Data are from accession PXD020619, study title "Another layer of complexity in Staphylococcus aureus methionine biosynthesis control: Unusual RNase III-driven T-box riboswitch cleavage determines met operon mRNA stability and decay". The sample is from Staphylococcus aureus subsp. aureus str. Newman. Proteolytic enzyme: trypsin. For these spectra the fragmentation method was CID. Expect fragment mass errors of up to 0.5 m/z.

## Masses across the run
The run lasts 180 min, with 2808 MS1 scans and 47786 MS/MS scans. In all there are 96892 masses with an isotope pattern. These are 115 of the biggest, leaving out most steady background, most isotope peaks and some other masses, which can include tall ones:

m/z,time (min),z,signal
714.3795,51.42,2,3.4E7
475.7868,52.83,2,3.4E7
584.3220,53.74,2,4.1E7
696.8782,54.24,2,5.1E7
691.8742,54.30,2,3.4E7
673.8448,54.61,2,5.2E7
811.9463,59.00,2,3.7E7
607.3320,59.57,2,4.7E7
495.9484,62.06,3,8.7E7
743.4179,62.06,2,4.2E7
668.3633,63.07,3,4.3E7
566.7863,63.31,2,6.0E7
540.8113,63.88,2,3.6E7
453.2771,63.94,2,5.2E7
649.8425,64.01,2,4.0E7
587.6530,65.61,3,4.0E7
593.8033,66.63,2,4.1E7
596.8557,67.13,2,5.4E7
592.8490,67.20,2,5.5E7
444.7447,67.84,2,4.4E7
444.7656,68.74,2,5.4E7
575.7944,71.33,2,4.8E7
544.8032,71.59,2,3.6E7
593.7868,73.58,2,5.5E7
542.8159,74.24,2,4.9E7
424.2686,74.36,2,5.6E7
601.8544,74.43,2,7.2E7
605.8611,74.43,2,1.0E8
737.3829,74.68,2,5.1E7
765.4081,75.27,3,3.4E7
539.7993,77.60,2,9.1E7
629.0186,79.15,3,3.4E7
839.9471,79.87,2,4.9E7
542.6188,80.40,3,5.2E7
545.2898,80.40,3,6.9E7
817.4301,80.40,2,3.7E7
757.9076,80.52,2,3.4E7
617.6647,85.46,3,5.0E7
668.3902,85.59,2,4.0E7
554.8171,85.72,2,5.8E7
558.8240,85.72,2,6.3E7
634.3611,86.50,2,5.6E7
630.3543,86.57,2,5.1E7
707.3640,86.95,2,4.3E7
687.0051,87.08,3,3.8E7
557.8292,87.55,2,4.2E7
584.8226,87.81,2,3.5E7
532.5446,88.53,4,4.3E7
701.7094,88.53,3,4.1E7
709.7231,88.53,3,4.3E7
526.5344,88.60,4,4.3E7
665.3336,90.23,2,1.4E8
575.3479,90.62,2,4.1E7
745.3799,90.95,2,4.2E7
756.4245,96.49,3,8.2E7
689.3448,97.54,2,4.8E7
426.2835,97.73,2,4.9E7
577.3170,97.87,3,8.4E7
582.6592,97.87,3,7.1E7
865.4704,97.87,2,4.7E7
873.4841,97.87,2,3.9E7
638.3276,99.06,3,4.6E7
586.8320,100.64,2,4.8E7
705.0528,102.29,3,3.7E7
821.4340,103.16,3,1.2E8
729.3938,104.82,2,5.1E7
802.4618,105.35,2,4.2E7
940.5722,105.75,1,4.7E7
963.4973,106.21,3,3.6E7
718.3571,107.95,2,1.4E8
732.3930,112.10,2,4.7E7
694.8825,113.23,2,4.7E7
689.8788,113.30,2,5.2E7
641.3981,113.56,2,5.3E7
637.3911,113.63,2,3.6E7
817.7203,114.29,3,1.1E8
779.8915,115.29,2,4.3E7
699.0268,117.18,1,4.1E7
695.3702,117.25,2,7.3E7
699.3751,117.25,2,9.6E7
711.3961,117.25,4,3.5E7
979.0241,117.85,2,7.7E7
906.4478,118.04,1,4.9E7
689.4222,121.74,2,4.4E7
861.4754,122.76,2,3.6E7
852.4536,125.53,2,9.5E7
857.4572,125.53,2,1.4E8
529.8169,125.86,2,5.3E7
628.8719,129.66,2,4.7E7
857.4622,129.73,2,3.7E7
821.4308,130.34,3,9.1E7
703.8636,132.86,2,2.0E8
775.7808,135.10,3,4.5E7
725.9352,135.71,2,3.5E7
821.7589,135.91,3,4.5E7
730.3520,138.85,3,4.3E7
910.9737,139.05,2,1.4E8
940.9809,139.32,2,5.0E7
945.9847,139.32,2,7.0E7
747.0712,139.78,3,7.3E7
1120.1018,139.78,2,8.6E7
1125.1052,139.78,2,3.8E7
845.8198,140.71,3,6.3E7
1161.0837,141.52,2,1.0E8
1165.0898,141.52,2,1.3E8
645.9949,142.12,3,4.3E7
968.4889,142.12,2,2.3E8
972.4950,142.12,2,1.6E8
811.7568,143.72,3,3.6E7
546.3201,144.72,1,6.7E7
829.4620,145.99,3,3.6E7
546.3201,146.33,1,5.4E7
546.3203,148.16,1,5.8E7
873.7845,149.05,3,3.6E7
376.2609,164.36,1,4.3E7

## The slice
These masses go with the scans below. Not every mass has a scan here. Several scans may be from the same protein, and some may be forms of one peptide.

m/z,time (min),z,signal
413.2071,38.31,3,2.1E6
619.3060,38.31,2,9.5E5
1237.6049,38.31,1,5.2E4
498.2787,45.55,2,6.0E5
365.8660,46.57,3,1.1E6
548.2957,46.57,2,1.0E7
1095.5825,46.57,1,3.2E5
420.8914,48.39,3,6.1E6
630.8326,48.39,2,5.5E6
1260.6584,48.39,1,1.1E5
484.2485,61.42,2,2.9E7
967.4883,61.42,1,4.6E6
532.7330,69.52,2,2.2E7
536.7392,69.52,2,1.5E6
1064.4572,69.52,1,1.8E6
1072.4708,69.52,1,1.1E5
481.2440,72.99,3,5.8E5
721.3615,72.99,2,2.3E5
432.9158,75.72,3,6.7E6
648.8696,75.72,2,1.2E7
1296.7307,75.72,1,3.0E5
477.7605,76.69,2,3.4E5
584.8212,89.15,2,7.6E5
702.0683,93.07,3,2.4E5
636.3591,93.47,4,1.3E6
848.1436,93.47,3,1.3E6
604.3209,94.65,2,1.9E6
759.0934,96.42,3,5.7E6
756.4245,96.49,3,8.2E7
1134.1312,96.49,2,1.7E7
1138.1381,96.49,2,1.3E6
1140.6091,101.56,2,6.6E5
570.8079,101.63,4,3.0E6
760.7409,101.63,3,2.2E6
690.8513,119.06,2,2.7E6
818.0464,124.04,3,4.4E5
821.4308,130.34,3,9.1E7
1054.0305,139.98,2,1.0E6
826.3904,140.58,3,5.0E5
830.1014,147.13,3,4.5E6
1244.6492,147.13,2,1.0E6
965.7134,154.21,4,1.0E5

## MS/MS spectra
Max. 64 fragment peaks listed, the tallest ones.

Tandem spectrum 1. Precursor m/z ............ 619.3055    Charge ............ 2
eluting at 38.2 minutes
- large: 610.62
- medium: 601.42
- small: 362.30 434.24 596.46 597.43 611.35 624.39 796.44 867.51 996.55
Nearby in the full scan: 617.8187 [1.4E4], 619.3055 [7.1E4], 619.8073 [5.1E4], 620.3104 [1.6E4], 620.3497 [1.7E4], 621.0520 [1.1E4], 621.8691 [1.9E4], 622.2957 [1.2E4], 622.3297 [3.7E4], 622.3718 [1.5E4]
Peak identities: 362.30 -> y3 +KSK, 624.39 -> y5 +FD, 796.44 -> y7 +GD, 867.51 -> y8 +A, 434.24 -> y8++, 996.55 -> y9 +E, 610.62 -> precursor-H2O++
Top hit: QIEAGDFDKSK
Confidence: 99%
Protein: 5-methyltetrahydropteroyltriglutamate--homocysteine methyltransferase (metE, A6QE38)

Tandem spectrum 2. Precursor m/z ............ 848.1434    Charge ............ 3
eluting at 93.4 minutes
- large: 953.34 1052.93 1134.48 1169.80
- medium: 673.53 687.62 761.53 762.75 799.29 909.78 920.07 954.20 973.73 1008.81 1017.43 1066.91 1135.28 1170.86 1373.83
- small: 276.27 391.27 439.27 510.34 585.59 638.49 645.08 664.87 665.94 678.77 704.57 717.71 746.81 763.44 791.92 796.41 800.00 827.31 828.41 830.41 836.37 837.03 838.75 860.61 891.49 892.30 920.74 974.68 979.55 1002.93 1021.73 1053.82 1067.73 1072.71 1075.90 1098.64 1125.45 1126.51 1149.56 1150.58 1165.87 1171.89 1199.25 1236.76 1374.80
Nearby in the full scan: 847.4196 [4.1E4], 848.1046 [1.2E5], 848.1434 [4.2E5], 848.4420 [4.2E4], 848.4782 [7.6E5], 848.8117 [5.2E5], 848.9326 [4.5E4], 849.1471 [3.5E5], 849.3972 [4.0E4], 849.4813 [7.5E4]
Peak identities: 704.57 -> y6, 761.53 -> y7 +G, 860.61 -> y8 +V, 973.73 -> y9 +I, 1072.71 -> y10 +V, 1169.80 -> y11 +P, 585.59 -> y11++, 909.78 -> y17++, 953.34 -> y18++ +S, 1017.43 -> y19++ +Q, 1052.93 -> y20++ +A, 1134.48 -> y21++ +Y, 799.29 -> y22+++ +K, 276.27 -> b2 +FK, 439.27 -> b3 +Y, 510.34 -> b4 +A, 638.49 -> b5 +Q, 1236.76 -> b11, 1373.83 -> b12 +H, 687.62 -> b12++, 920.07 -> b17++, 1075.90 -> b20++ +PIT, 1066.91 -> b20-H2O++, 974.68 -> y9 isotope, 1170.86 -> y11 isotope, 1374.80 -> b12 isotope
Top hit: FKYAQSLNVNAHPVIVGPITFVK
Confidence: 99%
Protein: 5-methyltetrahydropteroyltriglutamate--homocysteine methyltransferase (metE, A6QE38)

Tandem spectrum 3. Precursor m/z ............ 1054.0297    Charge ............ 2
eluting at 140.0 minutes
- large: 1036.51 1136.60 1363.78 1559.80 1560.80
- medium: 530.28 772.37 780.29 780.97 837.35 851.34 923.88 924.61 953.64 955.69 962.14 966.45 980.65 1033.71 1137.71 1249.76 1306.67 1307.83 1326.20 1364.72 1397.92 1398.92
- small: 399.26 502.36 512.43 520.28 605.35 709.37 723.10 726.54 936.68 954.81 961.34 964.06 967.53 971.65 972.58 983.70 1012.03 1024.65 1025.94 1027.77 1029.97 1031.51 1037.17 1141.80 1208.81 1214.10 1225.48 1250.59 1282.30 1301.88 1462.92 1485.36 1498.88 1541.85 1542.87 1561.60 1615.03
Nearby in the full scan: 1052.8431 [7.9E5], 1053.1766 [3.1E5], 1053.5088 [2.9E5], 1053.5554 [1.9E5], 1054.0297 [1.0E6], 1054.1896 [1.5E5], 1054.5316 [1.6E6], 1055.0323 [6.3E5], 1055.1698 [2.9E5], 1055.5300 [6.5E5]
Peak identities: 605.35 -> y5, 851.34 -> y7 +FV, 966.45 -> y8 +D, 1136.60 -> y10 +GL, 1249.76 -> y11 +I, 1306.67 -> y12 +G, 1363.78 -> y13 +G, 1559.80 -> y15 +PV, 780.29 -> y15++, 837.35 -> y16++ +L, 923.88 -> y18++ +SS, 980.65 -> y19++ +L, 971.65 -> b10, 1141.80 -> b12 +GL, 1541.85 -> y15-H2O, 530.28 -> b5-H2O, 726.54 -> b7-H2O, 953.64 -> b10-H2O, 520.28 -> a5, 954.81 -> b10-H2O isotope, 967.53 -> y8 isotope, 1137.71 -> y10 isotope, 1250.59 -> y11 isotope, 1307.83 -> y12 isotope, 1364.72 -> y13 isotope, 1560.80 -> y15 isotope
Top hit: FLSSLPVGGIGLDFVHDNGY
Confidence: 50%
Lower-ranked matches: FLSSLPVGGLGLDFVHDNGY (confidence 50%)
Mass alone cannot separate the I and L versions.
Protein: 5-methyltetrahydropteroyltriglutamate--homocysteine methyltransferase (metE, A6QE38)

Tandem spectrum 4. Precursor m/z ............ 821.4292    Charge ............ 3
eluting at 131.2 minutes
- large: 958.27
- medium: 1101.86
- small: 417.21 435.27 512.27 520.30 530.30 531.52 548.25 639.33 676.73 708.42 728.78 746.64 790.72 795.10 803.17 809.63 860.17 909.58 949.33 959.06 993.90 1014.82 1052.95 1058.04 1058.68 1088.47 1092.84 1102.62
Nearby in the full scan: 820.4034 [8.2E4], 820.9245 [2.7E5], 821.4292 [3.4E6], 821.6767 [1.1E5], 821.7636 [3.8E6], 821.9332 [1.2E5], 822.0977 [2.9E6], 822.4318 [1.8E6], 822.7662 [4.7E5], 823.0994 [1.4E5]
Peak identities: 860.17 -> y16++, 958.27 -> y18++ +PV, 639.33 -> y18+++, 1014.82 -> y19++ +L, 1058.04 -> y20++ +S, 1101.86 -> y21++ +S, 548.25 -> b5
Top hit: FLSSLPVGGIGLDFVHDNGYNLK
Confidence: 45%
Lower-ranked matches: FLSSLPVGGLGLDFVHDNGYNLK (confidence 45%)
Mass alone cannot separate the I and L versions.
Protein: 5-methyltetrahydropteroyltriglutamate--homocysteine methyltransferase (metE, A6QE38)

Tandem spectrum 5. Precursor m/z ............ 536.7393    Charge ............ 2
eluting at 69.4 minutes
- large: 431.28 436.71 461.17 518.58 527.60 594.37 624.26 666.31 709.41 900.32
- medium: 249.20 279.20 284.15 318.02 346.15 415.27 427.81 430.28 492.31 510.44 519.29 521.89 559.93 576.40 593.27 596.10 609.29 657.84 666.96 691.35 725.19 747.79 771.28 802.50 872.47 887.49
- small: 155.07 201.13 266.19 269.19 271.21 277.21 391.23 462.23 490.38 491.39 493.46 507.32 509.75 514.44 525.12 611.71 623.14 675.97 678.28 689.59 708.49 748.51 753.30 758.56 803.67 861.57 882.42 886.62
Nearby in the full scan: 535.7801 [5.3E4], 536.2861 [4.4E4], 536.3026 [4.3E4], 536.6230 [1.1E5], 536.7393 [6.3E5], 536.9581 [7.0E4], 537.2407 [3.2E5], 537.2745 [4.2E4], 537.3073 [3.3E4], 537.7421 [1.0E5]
Peak identities: 155.07 -> y1 +K[+8.0142], 284.15 -> y2 +E, 431.28 -> y3 +F, 594.37 -> y4 +Y, 709.41 -> y5 +D, 872.47 -> y6 +Y, 436.71 -> y6++, 201.13 -> b2 +EA, 266.19 -> y2-H2O, 691.35 -> y5-H2O, 346.15 -> b3-H2O, 461.17 -> b4-H2O, 624.26 -> b5-H2O, 771.28 -> b6-H2O, 900.32 -> b7-H2O, 527.60 -> precursor-H2O++, 462.23 -> b4-H2O isotope
Top hit: EAYDYFEK[+8.0142]
Confidence: 99%
Protein: 5-methyltetrahydropteroyltriglutamate--homocysteine methyltransferase (metE, A6QE38)

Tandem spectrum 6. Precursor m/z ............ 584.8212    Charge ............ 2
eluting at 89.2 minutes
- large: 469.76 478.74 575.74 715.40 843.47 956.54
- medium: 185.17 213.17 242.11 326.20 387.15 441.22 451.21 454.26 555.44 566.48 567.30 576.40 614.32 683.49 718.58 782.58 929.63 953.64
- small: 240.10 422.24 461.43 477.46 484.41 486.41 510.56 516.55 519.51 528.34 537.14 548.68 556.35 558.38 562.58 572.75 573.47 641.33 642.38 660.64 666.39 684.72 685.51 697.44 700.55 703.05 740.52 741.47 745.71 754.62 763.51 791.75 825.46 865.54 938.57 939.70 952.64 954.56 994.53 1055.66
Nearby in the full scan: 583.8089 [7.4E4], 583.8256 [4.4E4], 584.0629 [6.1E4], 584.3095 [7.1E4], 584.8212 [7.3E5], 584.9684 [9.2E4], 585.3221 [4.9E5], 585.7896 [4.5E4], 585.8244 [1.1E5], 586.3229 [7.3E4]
Peak identities: 451.21 -> y3 +FER, 614.32 -> y4 +Y, 715.40 -> y5 +T, 843.47 -> y6 +Q, 422.24 -> y6++, 956.54 -> y7 +I, 478.74 -> y7++, 1055.66 -> y8 +V, 528.34 -> y8++, 213.17 -> b2 +LV, 326.20 -> b3 +I, 454.26 -> b4 +Q, 555.44 -> b5 +T, 718.58 -> b6 +Y, 865.54 -> b7 +F, 994.53 -> b8 +E, 697.44 -> y5-H2O, 825.46 -> y6-H2O, 938.57 -> y7-H2O, 469.76 -> y7-H2O++, 185.17 -> a2, 575.74 -> precursor-H2O++, 556.35 -> b5 isotope, 939.70 -> y7-H2O isotope
Top hit: LVIQTYFER
Confidence: 99%
Protein: 5-methyltetrahydropteroyltriglutamate--homocysteine methyltransferase (metE, A6QE38)

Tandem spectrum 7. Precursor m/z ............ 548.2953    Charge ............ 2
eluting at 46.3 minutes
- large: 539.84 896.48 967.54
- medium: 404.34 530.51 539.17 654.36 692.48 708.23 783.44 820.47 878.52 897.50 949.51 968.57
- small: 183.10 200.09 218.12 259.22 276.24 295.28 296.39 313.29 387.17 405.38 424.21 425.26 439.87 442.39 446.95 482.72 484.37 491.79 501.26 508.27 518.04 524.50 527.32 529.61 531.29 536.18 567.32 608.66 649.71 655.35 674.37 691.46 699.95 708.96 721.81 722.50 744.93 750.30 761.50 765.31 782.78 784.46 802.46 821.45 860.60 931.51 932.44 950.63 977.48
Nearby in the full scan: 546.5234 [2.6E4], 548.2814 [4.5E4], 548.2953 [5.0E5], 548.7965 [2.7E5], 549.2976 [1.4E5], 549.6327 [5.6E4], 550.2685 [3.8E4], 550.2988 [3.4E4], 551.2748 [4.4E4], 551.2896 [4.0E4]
Peak identities: 218.12 -> y2 +AK, 404.34 -> y3 +W, 567.32 -> y4 +Y, 654.36 -> y5 +S, 783.44 -> y6 +E, 896.48 -> y7 +I, 967.54 -> y8 +A, 313.29 -> b3 +KAI, 442.39 -> b4 +E, 692.48 -> b6 +SY, 878.52 -> b7 +W, 949.51 -> b8 +A, 387.17 -> y3-NH3, 765.31 -> y6-H2O, 183.10 -> b2-NH3, 295.28 -> b3-H2O, 425.26 -> b4-NH3, 674.37 -> b6-H2O, 860.60 -> b7-H2O, 932.44 -> b8-NH3, 539.17 -> precursor-H2O++, 405.38 -> y3 isotope, 655.35 -> y5 isotope, 784.46 -> y6 isotope, 897.50 -> y7 isotope, 950.63 -> b8 isotope, 968.57 -> y8 isotope
Top hit: KAIESYWAK
Confidence: 99%
Protein: 5-methyltetrahydropteroyltriglutamate--homocysteine methyltransferase (metE, A6QE38)

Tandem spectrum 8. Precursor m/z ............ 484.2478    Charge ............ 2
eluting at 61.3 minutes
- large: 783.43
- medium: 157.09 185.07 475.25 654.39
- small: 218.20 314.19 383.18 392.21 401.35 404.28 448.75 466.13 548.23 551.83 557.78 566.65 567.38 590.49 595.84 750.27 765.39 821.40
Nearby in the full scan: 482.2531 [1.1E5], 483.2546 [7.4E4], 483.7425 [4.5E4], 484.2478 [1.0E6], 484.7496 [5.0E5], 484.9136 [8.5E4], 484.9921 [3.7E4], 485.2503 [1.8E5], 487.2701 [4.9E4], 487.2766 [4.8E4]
Relative to scan 7, the neutral mass is about 128.10 Da lighter. Recurring here: scan 7's y2, y3, y4, y5 and y6. Moved by the same mass: that scan's b3 to 185.07 (b2 here), b4 to 314.19 (b3 here), b8 to 821.40 (b7 here).
Peak identities: 218.20 -> y2 +AK, 404.28 -> y3 +W, 567.38 -> y4 +Y, 654.39 -> y5 +S, 783.43 -> y6 +E, 392.21 -> y6++, 448.75 -> y7++ +I, 185.07 -> b2 +AI, 314.19 -> b3 +E, 821.40 -> b7, 765.39 -> y6-H2O, 157.09 -> a2, 475.25 -> precursor-H2O++
Top hit: AIESYWAK
Confidence: 99%
Protein: 5-methyltetrahydropteroyltriglutamate--homocysteine methyltransferase (metE, A6QE38)

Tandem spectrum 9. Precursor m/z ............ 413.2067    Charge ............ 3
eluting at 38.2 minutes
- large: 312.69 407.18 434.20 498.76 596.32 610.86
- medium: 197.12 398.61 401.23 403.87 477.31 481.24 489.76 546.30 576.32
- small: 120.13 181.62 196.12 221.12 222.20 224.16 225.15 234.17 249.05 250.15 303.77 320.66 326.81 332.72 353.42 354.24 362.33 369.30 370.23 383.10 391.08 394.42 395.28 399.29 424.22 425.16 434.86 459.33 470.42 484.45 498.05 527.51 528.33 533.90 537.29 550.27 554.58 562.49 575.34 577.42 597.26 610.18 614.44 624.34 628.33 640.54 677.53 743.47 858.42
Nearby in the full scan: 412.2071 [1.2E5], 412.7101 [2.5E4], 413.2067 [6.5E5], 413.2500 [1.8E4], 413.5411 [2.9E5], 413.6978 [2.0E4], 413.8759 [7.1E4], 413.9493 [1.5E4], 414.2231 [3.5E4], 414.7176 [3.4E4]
The same neutral mass as scan 1, at another charge and at about the same time. Shared peaks include scan 1's y3, y5 and y8++.
Peak identities: 234.17 -> y2 +SK, 362.33 -> y3 +K, 477.31 -> y4 +D, 624.34 -> y5 +F, 312.69 -> y5++, 370.23 -> y6++ +D, 398.61 -> y7++ +G, 434.20 -> y8++ +A, 498.76 -> y9++ +E, 489.76 -> y9-H2O++, 224.16 -> b2-H2O, 225.15 -> b2-NH3, 424.22 -> b4-H2O, 481.24 -> b5-H2O, 596.32 -> b6-H2O, 546.30 -> b10++ or y10-H2O++, 407.18 -> precursor-H2O+++, 120.13 -> Imm-F
Top hit: QIEAGDFDKSK
Confidence: 99%
Protein: 5-methyltetrahydropteroyltriglutamate--homocysteine methyltransferase (metE, A6QE38)

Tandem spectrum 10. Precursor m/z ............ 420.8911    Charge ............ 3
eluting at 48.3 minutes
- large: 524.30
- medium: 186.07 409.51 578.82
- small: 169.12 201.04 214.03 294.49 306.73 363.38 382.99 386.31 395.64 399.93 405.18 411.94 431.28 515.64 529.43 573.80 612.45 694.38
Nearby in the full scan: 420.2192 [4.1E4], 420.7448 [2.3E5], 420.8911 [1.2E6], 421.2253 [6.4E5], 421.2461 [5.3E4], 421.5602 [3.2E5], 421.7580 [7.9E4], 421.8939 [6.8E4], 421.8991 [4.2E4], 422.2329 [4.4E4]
Peak identities: 395.64 -> y7++, 431.28 -> y8++ +A, 524.30 -> y9++ +W, 573.80 -> y10++ +V, 214.03 -> b2 +NV, 186.07 -> a2
Top hit: NVWASDIEAKK
Confidence: 99%
Protein: 5-methyltetrahydropteroyltriglutamate--homocysteine methyltransferase (metE, A6QE38)

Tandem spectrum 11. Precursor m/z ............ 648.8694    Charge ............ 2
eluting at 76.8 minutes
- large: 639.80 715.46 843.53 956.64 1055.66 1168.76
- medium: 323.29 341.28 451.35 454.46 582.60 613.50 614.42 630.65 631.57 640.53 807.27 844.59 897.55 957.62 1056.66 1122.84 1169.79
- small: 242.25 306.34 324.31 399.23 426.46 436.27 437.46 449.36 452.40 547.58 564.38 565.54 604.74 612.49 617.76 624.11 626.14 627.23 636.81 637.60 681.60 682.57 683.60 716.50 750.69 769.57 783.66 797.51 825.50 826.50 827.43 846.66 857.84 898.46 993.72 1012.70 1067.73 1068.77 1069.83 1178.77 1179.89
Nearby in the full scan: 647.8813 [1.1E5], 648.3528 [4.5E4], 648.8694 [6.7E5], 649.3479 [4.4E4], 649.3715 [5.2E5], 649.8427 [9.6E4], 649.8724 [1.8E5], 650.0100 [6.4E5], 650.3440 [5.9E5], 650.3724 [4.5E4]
Compared with scan 6, the neutral mass is about 128.10 Da heavier. Shared peaks include scan 6's y3, y4, y5, y6, y7 and y8. Moved by the same mass: that scan's b2 to 341.28 (b3 here), b3 to 454.46 (b4 here), b4 to 582.60 (b5 here), b5 to 683.60 (b6 here), b6 to 846.66 (b7 here).
Peak identities: 451.35 -> y3 +FER, 614.42 -> y4 +Y, 715.46 -> y5 +T, 843.53 -> y6 +Q, 956.64 -> y7 +I, 1055.66 -> y8 +V, 1168.76 -> y9 +L, 242.25 -> b2 +KL, 341.28 -> b3 +V, 454.46 -> b4 +I, 582.60 -> b5 +Q, 683.60 -> b6 +T, 846.66 -> b7 +Y, 993.72 -> b8 +F, 1122.84 -> b9 +E, 825.50 -> y6-H2O, 826.50 -> y6-NH3, 323.29 -> b3-H2O, 565.54 -> b5-NH3, 426.46 -> a4, 639.80 -> precursor-H2O++, 716.50 -> y5 isotope, 844.59 -> y6 isotope, 957.62 -> y7 isotope, 1056.66 -> y8 isotope, 1169.79 -> y9 isotope
Top hit: KLVIQTYFER
Confidence: 99%
Protein: 5-methyltetrahydropteroyltriglutamate--homocysteine methyltransferase (metE, A6QE38)

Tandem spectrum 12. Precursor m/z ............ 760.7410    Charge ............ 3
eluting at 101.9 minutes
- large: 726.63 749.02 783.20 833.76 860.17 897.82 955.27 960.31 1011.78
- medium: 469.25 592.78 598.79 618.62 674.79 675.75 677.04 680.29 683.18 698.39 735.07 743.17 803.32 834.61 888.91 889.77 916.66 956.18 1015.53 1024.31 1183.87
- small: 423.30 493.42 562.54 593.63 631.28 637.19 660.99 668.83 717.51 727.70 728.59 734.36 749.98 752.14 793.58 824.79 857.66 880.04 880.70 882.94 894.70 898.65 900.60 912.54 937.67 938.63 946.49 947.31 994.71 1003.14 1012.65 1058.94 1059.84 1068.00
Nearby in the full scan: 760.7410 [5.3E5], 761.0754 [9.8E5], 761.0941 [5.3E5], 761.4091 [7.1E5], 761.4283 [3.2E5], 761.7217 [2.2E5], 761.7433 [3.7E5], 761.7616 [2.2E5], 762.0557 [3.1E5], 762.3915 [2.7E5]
Peak identities: 857.66 -> y7, 618.62 -> y10++ +LHK, 726.63 -> y12++ +TD, 783.20 -> y13++ +L, 897.82 -> y15++ +QT, 598.79 -> y15+++, 955.27 -> y16++ +D, 1011.78 -> y17++ +L, 674.79 -> y17+++, 469.25 -> b4-H2O, 698.39 -> b6-H2O, 833.76 -> y14++ or b14++
Top hit: EELDQTLTDLHKENLLLQK
Confidence: 99%
Protein: 5-methyltetrahydropteroyltriglutamate--homocysteine methyltransferase (metE, A6QE38)

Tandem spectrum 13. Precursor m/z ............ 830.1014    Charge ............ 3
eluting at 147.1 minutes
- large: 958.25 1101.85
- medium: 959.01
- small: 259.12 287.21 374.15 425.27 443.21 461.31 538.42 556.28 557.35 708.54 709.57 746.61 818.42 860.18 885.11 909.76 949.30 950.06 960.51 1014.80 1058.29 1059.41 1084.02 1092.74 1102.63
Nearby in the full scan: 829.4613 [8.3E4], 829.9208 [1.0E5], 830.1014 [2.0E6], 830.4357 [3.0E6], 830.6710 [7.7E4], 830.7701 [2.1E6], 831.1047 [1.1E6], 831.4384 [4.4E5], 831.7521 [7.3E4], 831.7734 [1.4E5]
Peak identities: 860.18 -> y16++, 958.25 -> y18++ +PV, 1014.80 -> y19++ +L, 1101.85 -> y21++ +SS, 287.21 -> b2 +[+26.0157]-FL, 461.31 -> b4 +SS, 1092.74 -> y21-H2O++, 443.21 -> b4-H2O, 556.28 -> b5-H2O, 259.12 -> a2, 557.35 -> b5-H2O isotope
Top hit: [+26.0157]-FLSSLPVGGIGLDFVHDNGYNLK
Confidence: 40%
Lower-ranked matches: [+26.0157]-FLSSLPVGGLGLDFVHDNGYNLK (confidence 40%); anything else (confidence 20%)
Mass alone cannot separate the I and L versions.
Protein: 5-methyltetrahydropteroyltriglutamate--homocysteine methyltransferase (metE, A6QE38)

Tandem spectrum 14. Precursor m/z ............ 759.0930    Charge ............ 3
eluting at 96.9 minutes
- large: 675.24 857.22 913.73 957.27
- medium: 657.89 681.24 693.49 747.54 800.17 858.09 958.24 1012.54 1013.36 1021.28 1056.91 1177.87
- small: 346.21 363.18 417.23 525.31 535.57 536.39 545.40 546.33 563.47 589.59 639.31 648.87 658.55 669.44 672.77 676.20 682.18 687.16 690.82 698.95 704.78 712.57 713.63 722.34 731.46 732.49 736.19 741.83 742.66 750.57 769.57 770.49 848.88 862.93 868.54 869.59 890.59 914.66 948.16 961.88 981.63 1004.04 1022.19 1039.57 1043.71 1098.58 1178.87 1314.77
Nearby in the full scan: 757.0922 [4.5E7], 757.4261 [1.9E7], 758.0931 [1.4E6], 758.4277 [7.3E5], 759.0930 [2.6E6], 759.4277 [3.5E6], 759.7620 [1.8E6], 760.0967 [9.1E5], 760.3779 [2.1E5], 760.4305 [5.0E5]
Peak identities: 712.57 -> y6, 769.57 -> y7 +G, 868.54 -> y8 +V, 981.63 -> y9 +I, 1177.87 -> y11 +PV, 1314.77 -> y12 +H, 657.89 -> y12++, 693.49 -> y13++ +A, 750.57 -> y14++ +N, 800.17 -> y15++ +V, 857.22 -> y16++ +N, 913.73 -> y17++ +L, 957.27 -> y18++ +S, 1021.28 -> y19++ +Q, 681.24 -> y19+++, 1056.91 -> y20++ +A, 363.18 -> b3 +YAQ, 563.47 -> b5 +SL, 890.59 -> b8 +NVN, 1098.58 -> b10 +AH, 648.87 -> y12-H2O++, 948.16 -> y18-H2O++, 675.24 -> y19-H2O+++, 1012.54 -> y19-NH3++ or y19-H2O++, 713.63 -> y6 isotope, 770.49 -> y7 isotope, 869.59 -> y8 isotope, 1178.87 -> y11 isotope
Top hit: YAQSLNVNAHPVIVGPITFVK[+8.0142]
Confidence: 99%
Protein: 5-methyltetrahydropteroyltriglutamate--homocysteine methyltransferase (metE, A6QE38)

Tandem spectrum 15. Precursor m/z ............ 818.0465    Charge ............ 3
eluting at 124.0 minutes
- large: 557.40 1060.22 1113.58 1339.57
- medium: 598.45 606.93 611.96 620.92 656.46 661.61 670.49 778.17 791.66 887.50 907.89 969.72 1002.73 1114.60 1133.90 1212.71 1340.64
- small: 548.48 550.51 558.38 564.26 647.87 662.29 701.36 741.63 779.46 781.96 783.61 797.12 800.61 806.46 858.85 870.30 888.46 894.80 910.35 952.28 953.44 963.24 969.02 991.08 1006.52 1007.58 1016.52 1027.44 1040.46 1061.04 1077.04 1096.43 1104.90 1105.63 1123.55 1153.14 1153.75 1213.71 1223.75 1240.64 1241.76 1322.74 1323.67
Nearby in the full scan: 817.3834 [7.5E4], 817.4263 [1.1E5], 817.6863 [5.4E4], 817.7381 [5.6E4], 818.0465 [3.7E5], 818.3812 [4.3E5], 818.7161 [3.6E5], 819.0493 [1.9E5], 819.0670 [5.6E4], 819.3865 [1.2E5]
Peak identities: 701.36 -> y6, 887.50 -> y7 +W, 1016.52 -> y8 +E, 1113.58 -> y9 +P, 557.40 -> y9++, 1212.71 -> y10 +V, 606.93 -> y10++, 1002.73 -> y16++, 1060.22 -> y17++ +N[+0.9840], 1133.90 -> y18++ +F, 1240.64 -> b9, 620.92 -> b9++, 1339.57 -> b10 +V, 670.49 -> b10++, 783.61 -> b12++ +PE, 991.08 -> b15++ +WDN, 1153.75 -> b18++ +VEP, 611.96 -> b9-H2O++, 661.61 -> b10-H2O++, 888.46 -> y7 isotope, 1114.60 -> y9 isotope, 1213.71 -> y10 isotope, 1241.76 -> b9 isotope, 1340.64 -> b10 isotope
Top hit: WFN[+0.9840]TNYHYIVPEWDNVEPK
Confidence: 55%
Lower-ranked matches: WFNTN[+0.9840]YHYIVPEWDNVEPK (confidence 45%)
The fragments leave the site open.
Protein: 5-methyltetrahydropteroyltriglutamate--homocysteine methyltransferase (metE, A6QE38)

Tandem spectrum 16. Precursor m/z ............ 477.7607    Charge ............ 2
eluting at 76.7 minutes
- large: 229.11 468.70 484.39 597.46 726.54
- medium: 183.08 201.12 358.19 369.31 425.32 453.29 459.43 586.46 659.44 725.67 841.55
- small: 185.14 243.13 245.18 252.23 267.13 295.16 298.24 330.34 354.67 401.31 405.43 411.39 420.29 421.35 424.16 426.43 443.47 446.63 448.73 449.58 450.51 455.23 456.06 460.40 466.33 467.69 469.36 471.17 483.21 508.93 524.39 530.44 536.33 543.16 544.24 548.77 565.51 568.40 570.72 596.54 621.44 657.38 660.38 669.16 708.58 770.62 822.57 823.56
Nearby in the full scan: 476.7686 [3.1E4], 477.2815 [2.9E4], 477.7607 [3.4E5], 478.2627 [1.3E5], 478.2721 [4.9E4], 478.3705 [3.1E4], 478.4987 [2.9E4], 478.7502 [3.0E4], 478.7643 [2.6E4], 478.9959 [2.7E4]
Peak identities: 185.14 -> y1 +R[+10.0083], 298.24 -> y2 +L, 369.31 -> y3 +A, 484.39 -> y4 +D, 597.46 -> y5 +L, 726.54 -> y6 +E, 841.55 -> y7 +D, 229.11 -> b2 +LD, 358.19 -> b3 +E, 471.17 -> b4 +L, 586.46 -> b5 +D, 657.38 -> b6 +A, 770.62 -> b7 +L, 466.33 -> y4-H2O, 453.29 -> b4-H2O, 568.40 -> b5-H2O, 201.12 -> a2, 330.34 -> a3, 468.70 -> precursor-H2O++
Top hit: LDELDALR[+10.0083]
Confidence: 99%
Protein: 5-methyltetrahydropteroyltriglutamate--homocysteine methyltransferase (metE, A6QE38)

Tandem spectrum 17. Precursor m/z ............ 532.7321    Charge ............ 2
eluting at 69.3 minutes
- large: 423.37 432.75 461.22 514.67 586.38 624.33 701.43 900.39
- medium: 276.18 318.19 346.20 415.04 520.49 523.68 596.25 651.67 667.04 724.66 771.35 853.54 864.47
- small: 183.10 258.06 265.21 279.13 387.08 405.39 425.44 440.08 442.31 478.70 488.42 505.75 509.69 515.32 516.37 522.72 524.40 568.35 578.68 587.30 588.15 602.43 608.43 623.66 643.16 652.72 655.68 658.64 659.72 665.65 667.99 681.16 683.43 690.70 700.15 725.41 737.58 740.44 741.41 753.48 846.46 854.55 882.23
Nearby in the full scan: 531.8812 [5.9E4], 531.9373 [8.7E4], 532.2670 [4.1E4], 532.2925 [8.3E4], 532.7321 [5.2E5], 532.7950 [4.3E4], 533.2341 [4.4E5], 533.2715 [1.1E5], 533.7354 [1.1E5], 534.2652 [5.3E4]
Relative to scan 5, the neutral mass is about 8.01 Da lighter. Moved by the same mass: scan 5's y2 to 276.18, y3 to 423.37, y4 to 586.38, y5 to 701.43, y6 to 864.47.
Peak identities: 276.18 -> y2 +EK, 423.37 -> y3 +F, 586.38 -> y4 +Y, 701.43 -> y5 +D, 864.47 -> y6 +Y, 432.75 -> y6++, 405.39 -> y3-H2O, 568.35 -> y4-H2O, 683.43 -> y5-H2O, 846.46 -> y6-H2O, 183.10 -> b2-H2O, 346.20 -> b3-H2O, 461.22 -> b4-H2O, 624.33 -> b5-H2O, 771.35 -> b6-H2O, 900.39 -> b7-H2O, 523.68 -> precursor-H2O++, 587.30 -> y4 isotope
Top hit: EAYDYFEK
Confidence: 99%
Protein: 5-methyltetrahydropteroyltriglutamate--homocysteine methyltransferase (metE, A6QE38)

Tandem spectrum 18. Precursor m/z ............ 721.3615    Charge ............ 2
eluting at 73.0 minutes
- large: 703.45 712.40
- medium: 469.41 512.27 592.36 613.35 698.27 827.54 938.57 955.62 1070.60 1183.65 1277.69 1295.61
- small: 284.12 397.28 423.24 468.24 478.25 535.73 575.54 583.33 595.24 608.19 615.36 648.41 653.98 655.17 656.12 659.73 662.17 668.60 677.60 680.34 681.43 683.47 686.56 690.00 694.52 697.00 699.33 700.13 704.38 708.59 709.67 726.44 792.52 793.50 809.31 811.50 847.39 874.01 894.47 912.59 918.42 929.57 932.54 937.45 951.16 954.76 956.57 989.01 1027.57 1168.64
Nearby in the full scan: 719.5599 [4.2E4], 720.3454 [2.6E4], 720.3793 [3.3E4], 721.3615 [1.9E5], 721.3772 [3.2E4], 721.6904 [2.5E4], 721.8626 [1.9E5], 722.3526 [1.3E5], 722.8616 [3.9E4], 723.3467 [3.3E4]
Peak identities: 284.12 -> y2 +HK, 397.28 -> y3 +L, 512.27 -> y4 +D, 613.35 -> y5 +T, 726.44 -> y6 +L, 827.54 -> y7 +T, 955.62 -> y8 +Q, 478.25 -> y8++, 1070.60 -> y9 +D, 1183.65 -> y10 +L, 592.36 -> y10++, 615.36 -> b5, 1295.61 -> b11, 595.24 -> y5-H2O, 937.45 -> y8-H2O, 938.57 -> y8-NH3, 698.27 -> b6-H2O, 1027.57 -> b9-H2O, 1277.69 -> b11-H2O, 469.41 -> y8-H2O++ or b4-H2O, 712.40 -> precursor-H2O++, 956.57 -> y8 isotope
Top hit: EELDQTLTDLHK
Confidence: 99%
Protein: 5-methyltetrahydropteroyltriglutamate--homocysteine methyltransferase (metE, A6QE38)

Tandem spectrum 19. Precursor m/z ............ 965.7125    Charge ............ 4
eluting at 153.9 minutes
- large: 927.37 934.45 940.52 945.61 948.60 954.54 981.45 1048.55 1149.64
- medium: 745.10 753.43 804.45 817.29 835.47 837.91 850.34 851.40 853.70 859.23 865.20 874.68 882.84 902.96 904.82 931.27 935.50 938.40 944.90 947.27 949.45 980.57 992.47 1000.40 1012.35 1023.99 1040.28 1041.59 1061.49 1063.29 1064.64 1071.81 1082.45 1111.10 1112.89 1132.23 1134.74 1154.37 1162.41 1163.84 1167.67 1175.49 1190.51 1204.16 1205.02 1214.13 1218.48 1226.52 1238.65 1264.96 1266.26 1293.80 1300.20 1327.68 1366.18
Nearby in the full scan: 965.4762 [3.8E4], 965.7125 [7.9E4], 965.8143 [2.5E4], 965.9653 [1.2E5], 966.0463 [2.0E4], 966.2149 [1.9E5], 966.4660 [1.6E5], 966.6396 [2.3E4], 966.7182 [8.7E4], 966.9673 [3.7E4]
Peak identities: 1048.55 -> y18++, 1300.20 -> y22++, 1061.49 -> b10, 940.52 -> b17++
Top hit: EVFESLIDAGAEYIQVDEPILVTDDSESYENITR
Confidence: 60%
Lower-ranked matches: anything else (confidence 40%)
Protein: 5-methyltetrahydropteroyltriglutamate--homocysteine methyltransferase (metE, A6QE38), if the peptide is right

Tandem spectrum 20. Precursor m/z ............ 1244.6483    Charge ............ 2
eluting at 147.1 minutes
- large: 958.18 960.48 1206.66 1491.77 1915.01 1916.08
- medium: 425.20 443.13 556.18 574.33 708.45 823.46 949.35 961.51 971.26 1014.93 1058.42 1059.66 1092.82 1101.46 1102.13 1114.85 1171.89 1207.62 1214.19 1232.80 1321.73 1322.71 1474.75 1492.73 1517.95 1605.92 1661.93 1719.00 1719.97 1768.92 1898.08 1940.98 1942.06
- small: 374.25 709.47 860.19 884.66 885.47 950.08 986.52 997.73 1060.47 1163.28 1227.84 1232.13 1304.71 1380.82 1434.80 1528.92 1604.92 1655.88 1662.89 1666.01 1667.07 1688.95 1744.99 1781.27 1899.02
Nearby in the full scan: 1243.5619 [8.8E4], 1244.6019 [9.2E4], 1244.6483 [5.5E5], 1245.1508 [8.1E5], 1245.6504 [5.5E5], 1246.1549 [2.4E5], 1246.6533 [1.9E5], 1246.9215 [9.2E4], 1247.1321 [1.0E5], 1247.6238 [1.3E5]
Peak identities: 708.45 -> y6, 823.46 -> y7 +D, 960.48 -> y8 +H, 1059.66 -> y9 +V, 1206.66 -> y10 +F, 1321.73 -> y11 +D, 1434.80 -> y12 +L, 1491.77 -> y13 +G, 1604.92 -> y14 +I, 1661.93 -> y15 +G, 1719.00 -> y16 +G, 860.19 -> y16++, 1915.01 -> y18 +PV, 958.18 -> y18++, 1014.93 -> y19++ +L, 574.33 -> b5, 884.66 -> b9, 997.73 -> b10 +I, 1528.92 -> b15, 1666.01 -> b16 +H, 1171.89 -> b22++, 1304.71 -> y11-NH3, 1474.75 -> y13-NH3, 1898.08 -> y18-NH3, 1092.82 -> y21-H2O++, 1058.42 -> y20++ or b20++, 709.47 -> y6 isotope, 961.51 -> y8 isotope, 1060.47 -> y9 isotope, 1207.62 -> y10 isotope, 1322.71 -> y11 isotope, 1492.73 -> y13 isotope, 1605.92 -> y14 isotope, 1662.89 -> y15 isotope, 1667.07 -> b16 isotope, 1719.97 -> y16 isotope, 1899.02 -> y18-NH3 isotope, 1916.08 -> y18 isotope
Top hit: [+26.0157]-FLSSLPVGGIGLDFVHDNGYNLK
Confidence: 40%
Lower-ranked matches: [+26.0157]-FLSSLPVGGLGLDFVHDNGYNLK (confidence 40%); anything else (confidence 20%)
Mass alone cannot separate the I and L versions.
Protein: 5-methyltetrahydropteroyltriglutamate--homocysteine methyltransferase (metE, A6QE38)

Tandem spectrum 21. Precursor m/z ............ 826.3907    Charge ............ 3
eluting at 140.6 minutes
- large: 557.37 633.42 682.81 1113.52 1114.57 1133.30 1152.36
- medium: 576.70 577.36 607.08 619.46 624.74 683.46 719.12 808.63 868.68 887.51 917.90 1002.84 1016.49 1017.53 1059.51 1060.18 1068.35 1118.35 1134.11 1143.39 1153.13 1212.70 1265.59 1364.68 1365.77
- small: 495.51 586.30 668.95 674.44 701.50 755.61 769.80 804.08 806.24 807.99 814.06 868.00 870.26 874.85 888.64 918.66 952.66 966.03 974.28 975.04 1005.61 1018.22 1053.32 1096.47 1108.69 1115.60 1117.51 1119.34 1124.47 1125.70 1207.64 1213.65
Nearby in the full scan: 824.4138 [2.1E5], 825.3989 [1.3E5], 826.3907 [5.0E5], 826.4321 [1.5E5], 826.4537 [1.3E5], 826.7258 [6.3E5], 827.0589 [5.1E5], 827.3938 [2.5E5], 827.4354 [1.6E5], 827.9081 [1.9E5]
Peak identities: 586.30 -> y5, 701.50 -> y6 +D, 887.51 -> y7 +W, 1016.49 -> y8 +E, 1113.52 -> y9 +P, 557.37 -> y9++, 1212.70 -> y10 +V, 607.08 -> y10++, 1002.84 -> y16++, 1059.51 -> y17++ +N, 1133.30 -> y18++ +F, 1152.36 -> b8, 576.70 -> b8++, 1265.59 -> b9 +I, 633.42 -> b9++, 1364.68 -> b10 +V, 682.81 -> b10++, 1117.51 -> b17++, 888.64 -> y7 isotope, 1114.57 -> y9 isotope, 1213.65 -> y10 isotope, 1365.77 -> b10 isotope
Top hit: [+26.0157]-WFNTNYHYIVPEWDNVEPK
Confidence: 85%
Lower-ranked matches: anything else (confidence 15%)
Protein: 5-methyltetrahydropteroyltriglutamate--homocysteine methyltransferase (metE, A6QE38)

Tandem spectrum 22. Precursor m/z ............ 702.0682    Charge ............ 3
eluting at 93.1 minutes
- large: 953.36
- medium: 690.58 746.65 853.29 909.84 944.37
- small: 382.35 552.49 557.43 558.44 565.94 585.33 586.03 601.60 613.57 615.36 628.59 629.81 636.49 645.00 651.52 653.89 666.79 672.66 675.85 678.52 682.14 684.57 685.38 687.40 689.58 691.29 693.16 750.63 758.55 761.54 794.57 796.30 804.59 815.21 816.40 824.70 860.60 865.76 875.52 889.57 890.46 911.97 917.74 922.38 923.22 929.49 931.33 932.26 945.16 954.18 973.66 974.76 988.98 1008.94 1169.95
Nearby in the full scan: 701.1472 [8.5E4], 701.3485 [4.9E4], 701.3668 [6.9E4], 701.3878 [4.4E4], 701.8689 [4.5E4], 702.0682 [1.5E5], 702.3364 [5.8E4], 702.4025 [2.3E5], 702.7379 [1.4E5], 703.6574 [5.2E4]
Relative to scan 2, this peptide measures about 438.23 Da lighter. Shared peaks include scan 2's y7, y17++ and y18++.
Peak identities: 761.54 -> y7, 653.89 -> y12++, 689.58 -> y13++ +A, 746.65 -> y14++ +N, 796.30 -> y15++ +V, 853.29 -> y16++ +N, 909.84 -> y17++ +L, 953.36 -> y18++ +S, 944.37 -> y18-H2O++ or y18-NH3++
Top hit: AQSLNVNAHPVIVGPITFVK
Confidence: 99%
Protein: 5-methyltetrahydropteroyltriglutamate--homocysteine methyltransferase (metE, A6QE38)

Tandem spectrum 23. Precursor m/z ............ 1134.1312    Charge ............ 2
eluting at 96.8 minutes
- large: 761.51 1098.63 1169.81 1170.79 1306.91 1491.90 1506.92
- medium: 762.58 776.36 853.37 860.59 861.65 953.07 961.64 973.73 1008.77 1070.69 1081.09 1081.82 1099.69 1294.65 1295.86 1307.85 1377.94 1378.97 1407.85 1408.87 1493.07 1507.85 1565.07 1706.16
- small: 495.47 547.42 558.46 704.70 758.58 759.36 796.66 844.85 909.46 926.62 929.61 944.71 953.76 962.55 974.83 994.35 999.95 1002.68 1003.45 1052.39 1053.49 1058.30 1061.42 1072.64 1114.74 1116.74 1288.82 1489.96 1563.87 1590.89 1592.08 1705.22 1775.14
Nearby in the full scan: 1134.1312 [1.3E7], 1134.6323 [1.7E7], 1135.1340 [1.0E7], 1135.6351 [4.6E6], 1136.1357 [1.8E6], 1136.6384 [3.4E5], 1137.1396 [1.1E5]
Compared with scan 14, this peptide measures about 8.01 Da lighter. Recurring here: that scan's b10. Moved by the same mass: that scan's y7 to 761.51, y8 to 860.59, y9 to 973.73, y11 to 1169.81, y12 to 1306.91.
Peak identities: 761.51 -> y7, 860.59 -> y8 +V, 973.73 -> y9 +I, 1072.64 -> y10 +V, 1169.81 -> y11 +P, 1306.91 -> y12 +H, 1377.94 -> y13 +A, 1491.90 -> y14 +N, 1590.89 -> y15 +V, 1705.22 -> y16 +N, 853.37 -> y16++, 953.07 -> y18++ +SL, 776.36 -> b7, 961.64 -> b9 +NA, 1098.63 -> b10 +H, 1294.65 -> b12 +PV, 1407.85 -> b13 +I, 1506.92 -> b14 +V, 1563.87 -> b15 +G, 1288.82 -> y12-H2O, 758.58 -> b7-H2O, 1489.96 -> b14-NH3, 762.58 -> y7 isotope, 861.65 -> y8 isotope, 962.55 -> b9 isotope, 974.83 -> y9 isotope, 1099.69 -> b10 isotope, 1170.79 -> y11 isotope, 1307.85 -> y12 isotope, 1408.87 -> b13 isotope, 1493.07 -> y14 isotope, 1507.85 -> b14 isotope, 1706.16 -> y16 isotope
Top hit: YAQSLNVNAHPVIVGPITFVK
Confidence: 99%
Protein: 5-methyltetrahydropteroyltriglutamate--homocysteine methyltransferase (metE, A6QE38)

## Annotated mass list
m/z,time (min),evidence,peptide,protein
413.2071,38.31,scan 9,QIEAGDFDKSK,metE
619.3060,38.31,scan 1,QIEAGDFDKSK,metE
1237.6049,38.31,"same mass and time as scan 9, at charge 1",QIEAGDFDKSK,metE
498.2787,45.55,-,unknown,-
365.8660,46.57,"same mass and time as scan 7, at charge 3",KAIESYWAK,metE
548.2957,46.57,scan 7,KAIESYWAK,metE
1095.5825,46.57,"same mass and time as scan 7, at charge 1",KAIESYWAK,metE
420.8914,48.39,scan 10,NVWASDIEAKK,metE
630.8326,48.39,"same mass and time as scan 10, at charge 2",NVWASDIEAKK,metE
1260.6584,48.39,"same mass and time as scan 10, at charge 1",NVWASDIEAKK,metE
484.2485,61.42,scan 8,AIESYWAK,metE
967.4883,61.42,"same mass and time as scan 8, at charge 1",AIESYWAK,metE
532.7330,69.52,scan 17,EAYDYFEK,metE
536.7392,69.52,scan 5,EAYDYFEK[+8.0142],metE
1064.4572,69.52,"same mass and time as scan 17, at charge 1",EAYDYFEK,metE
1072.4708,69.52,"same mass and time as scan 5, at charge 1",EAYDYFEK[+8.0142],metE
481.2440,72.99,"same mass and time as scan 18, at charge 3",EELDQTLTDLHK,metE
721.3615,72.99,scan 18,EELDQTLTDLHK,metE
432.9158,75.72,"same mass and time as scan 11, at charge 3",KLVIQTYFER,metE
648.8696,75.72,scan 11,KLVIQTYFER,metE
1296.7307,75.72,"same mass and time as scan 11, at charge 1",KLVIQTYFER,metE
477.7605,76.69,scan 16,LDELDALR[+10.0083],metE
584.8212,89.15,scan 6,LVIQTYFER,metE
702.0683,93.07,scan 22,AQSLNVNAHPVIVGPITFVK,metE
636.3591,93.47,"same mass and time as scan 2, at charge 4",FKYAQSLNVNAHPVIVGPITFVK,metE
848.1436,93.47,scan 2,FKYAQSLNVNAHPVIVGPITFVK,metE
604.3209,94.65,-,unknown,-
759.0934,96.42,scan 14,YAQSLNVNAHPVIVGPITFVK[+8.0142],metE
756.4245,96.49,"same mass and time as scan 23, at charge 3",YAQSLNVNAHPVIVGPITFVK,metE
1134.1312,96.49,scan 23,YAQSLNVNAHPVIVGPITFVK,metE
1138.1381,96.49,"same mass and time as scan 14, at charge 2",YAQSLNVNAHPVIVGPITFVK[+8.0142],metE
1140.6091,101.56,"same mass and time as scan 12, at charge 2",EELDQTLTDLHKENLLLQK,metE
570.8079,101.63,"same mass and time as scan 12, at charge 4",EELDQTLTDLHKENLLLQK,metE
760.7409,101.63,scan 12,EELDQTLTDLHKENLLLQK,metE
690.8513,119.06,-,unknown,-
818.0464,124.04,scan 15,WFN[+0.9840]TNYHYIVPEWDNVEPK (site uncertain),metE
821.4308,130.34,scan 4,FLSSLPVGGIGLDFVHDNGYNLK (I or L uncertain),metE
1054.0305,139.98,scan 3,FLSSLPVGGIGLDFVHDNGY (I or L uncertain),metE
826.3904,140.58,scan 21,[+26.0157]-WFNTNYHYIVPEWDNVEPK,metE
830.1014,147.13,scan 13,[+26.0157]-FLSSLPVGGIGLDFVHDNGYNLK (I or L uncertain),metE
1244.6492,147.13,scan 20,[+26.0157]-FLSSLPVGGIGLDFVHDNGYNLK (I or L uncertain),metE
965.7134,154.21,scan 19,EVFESLIDAGAEYIQVDEPILVTDDSESYENITR (uncertain),"metE, if the peptide is right"

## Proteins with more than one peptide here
- Scans 1, 2, 3, 4, 5, 6, 7, 8, 9, 10, 11, 12, 13, 14, 15, 16, 17, 18, 20, 21, 22 and 23: 16 peptides of 5-methyltetrahydropteroyltriglutamate--homocysteine methyltransferase (metE, A6QE38). These scans cover residues 22-30, 35-53, 113-131, 141-163, 219-226, 232-241, 246-279, 290-300 and 348-355 of its 742 residues. Scan 19 may belong here too.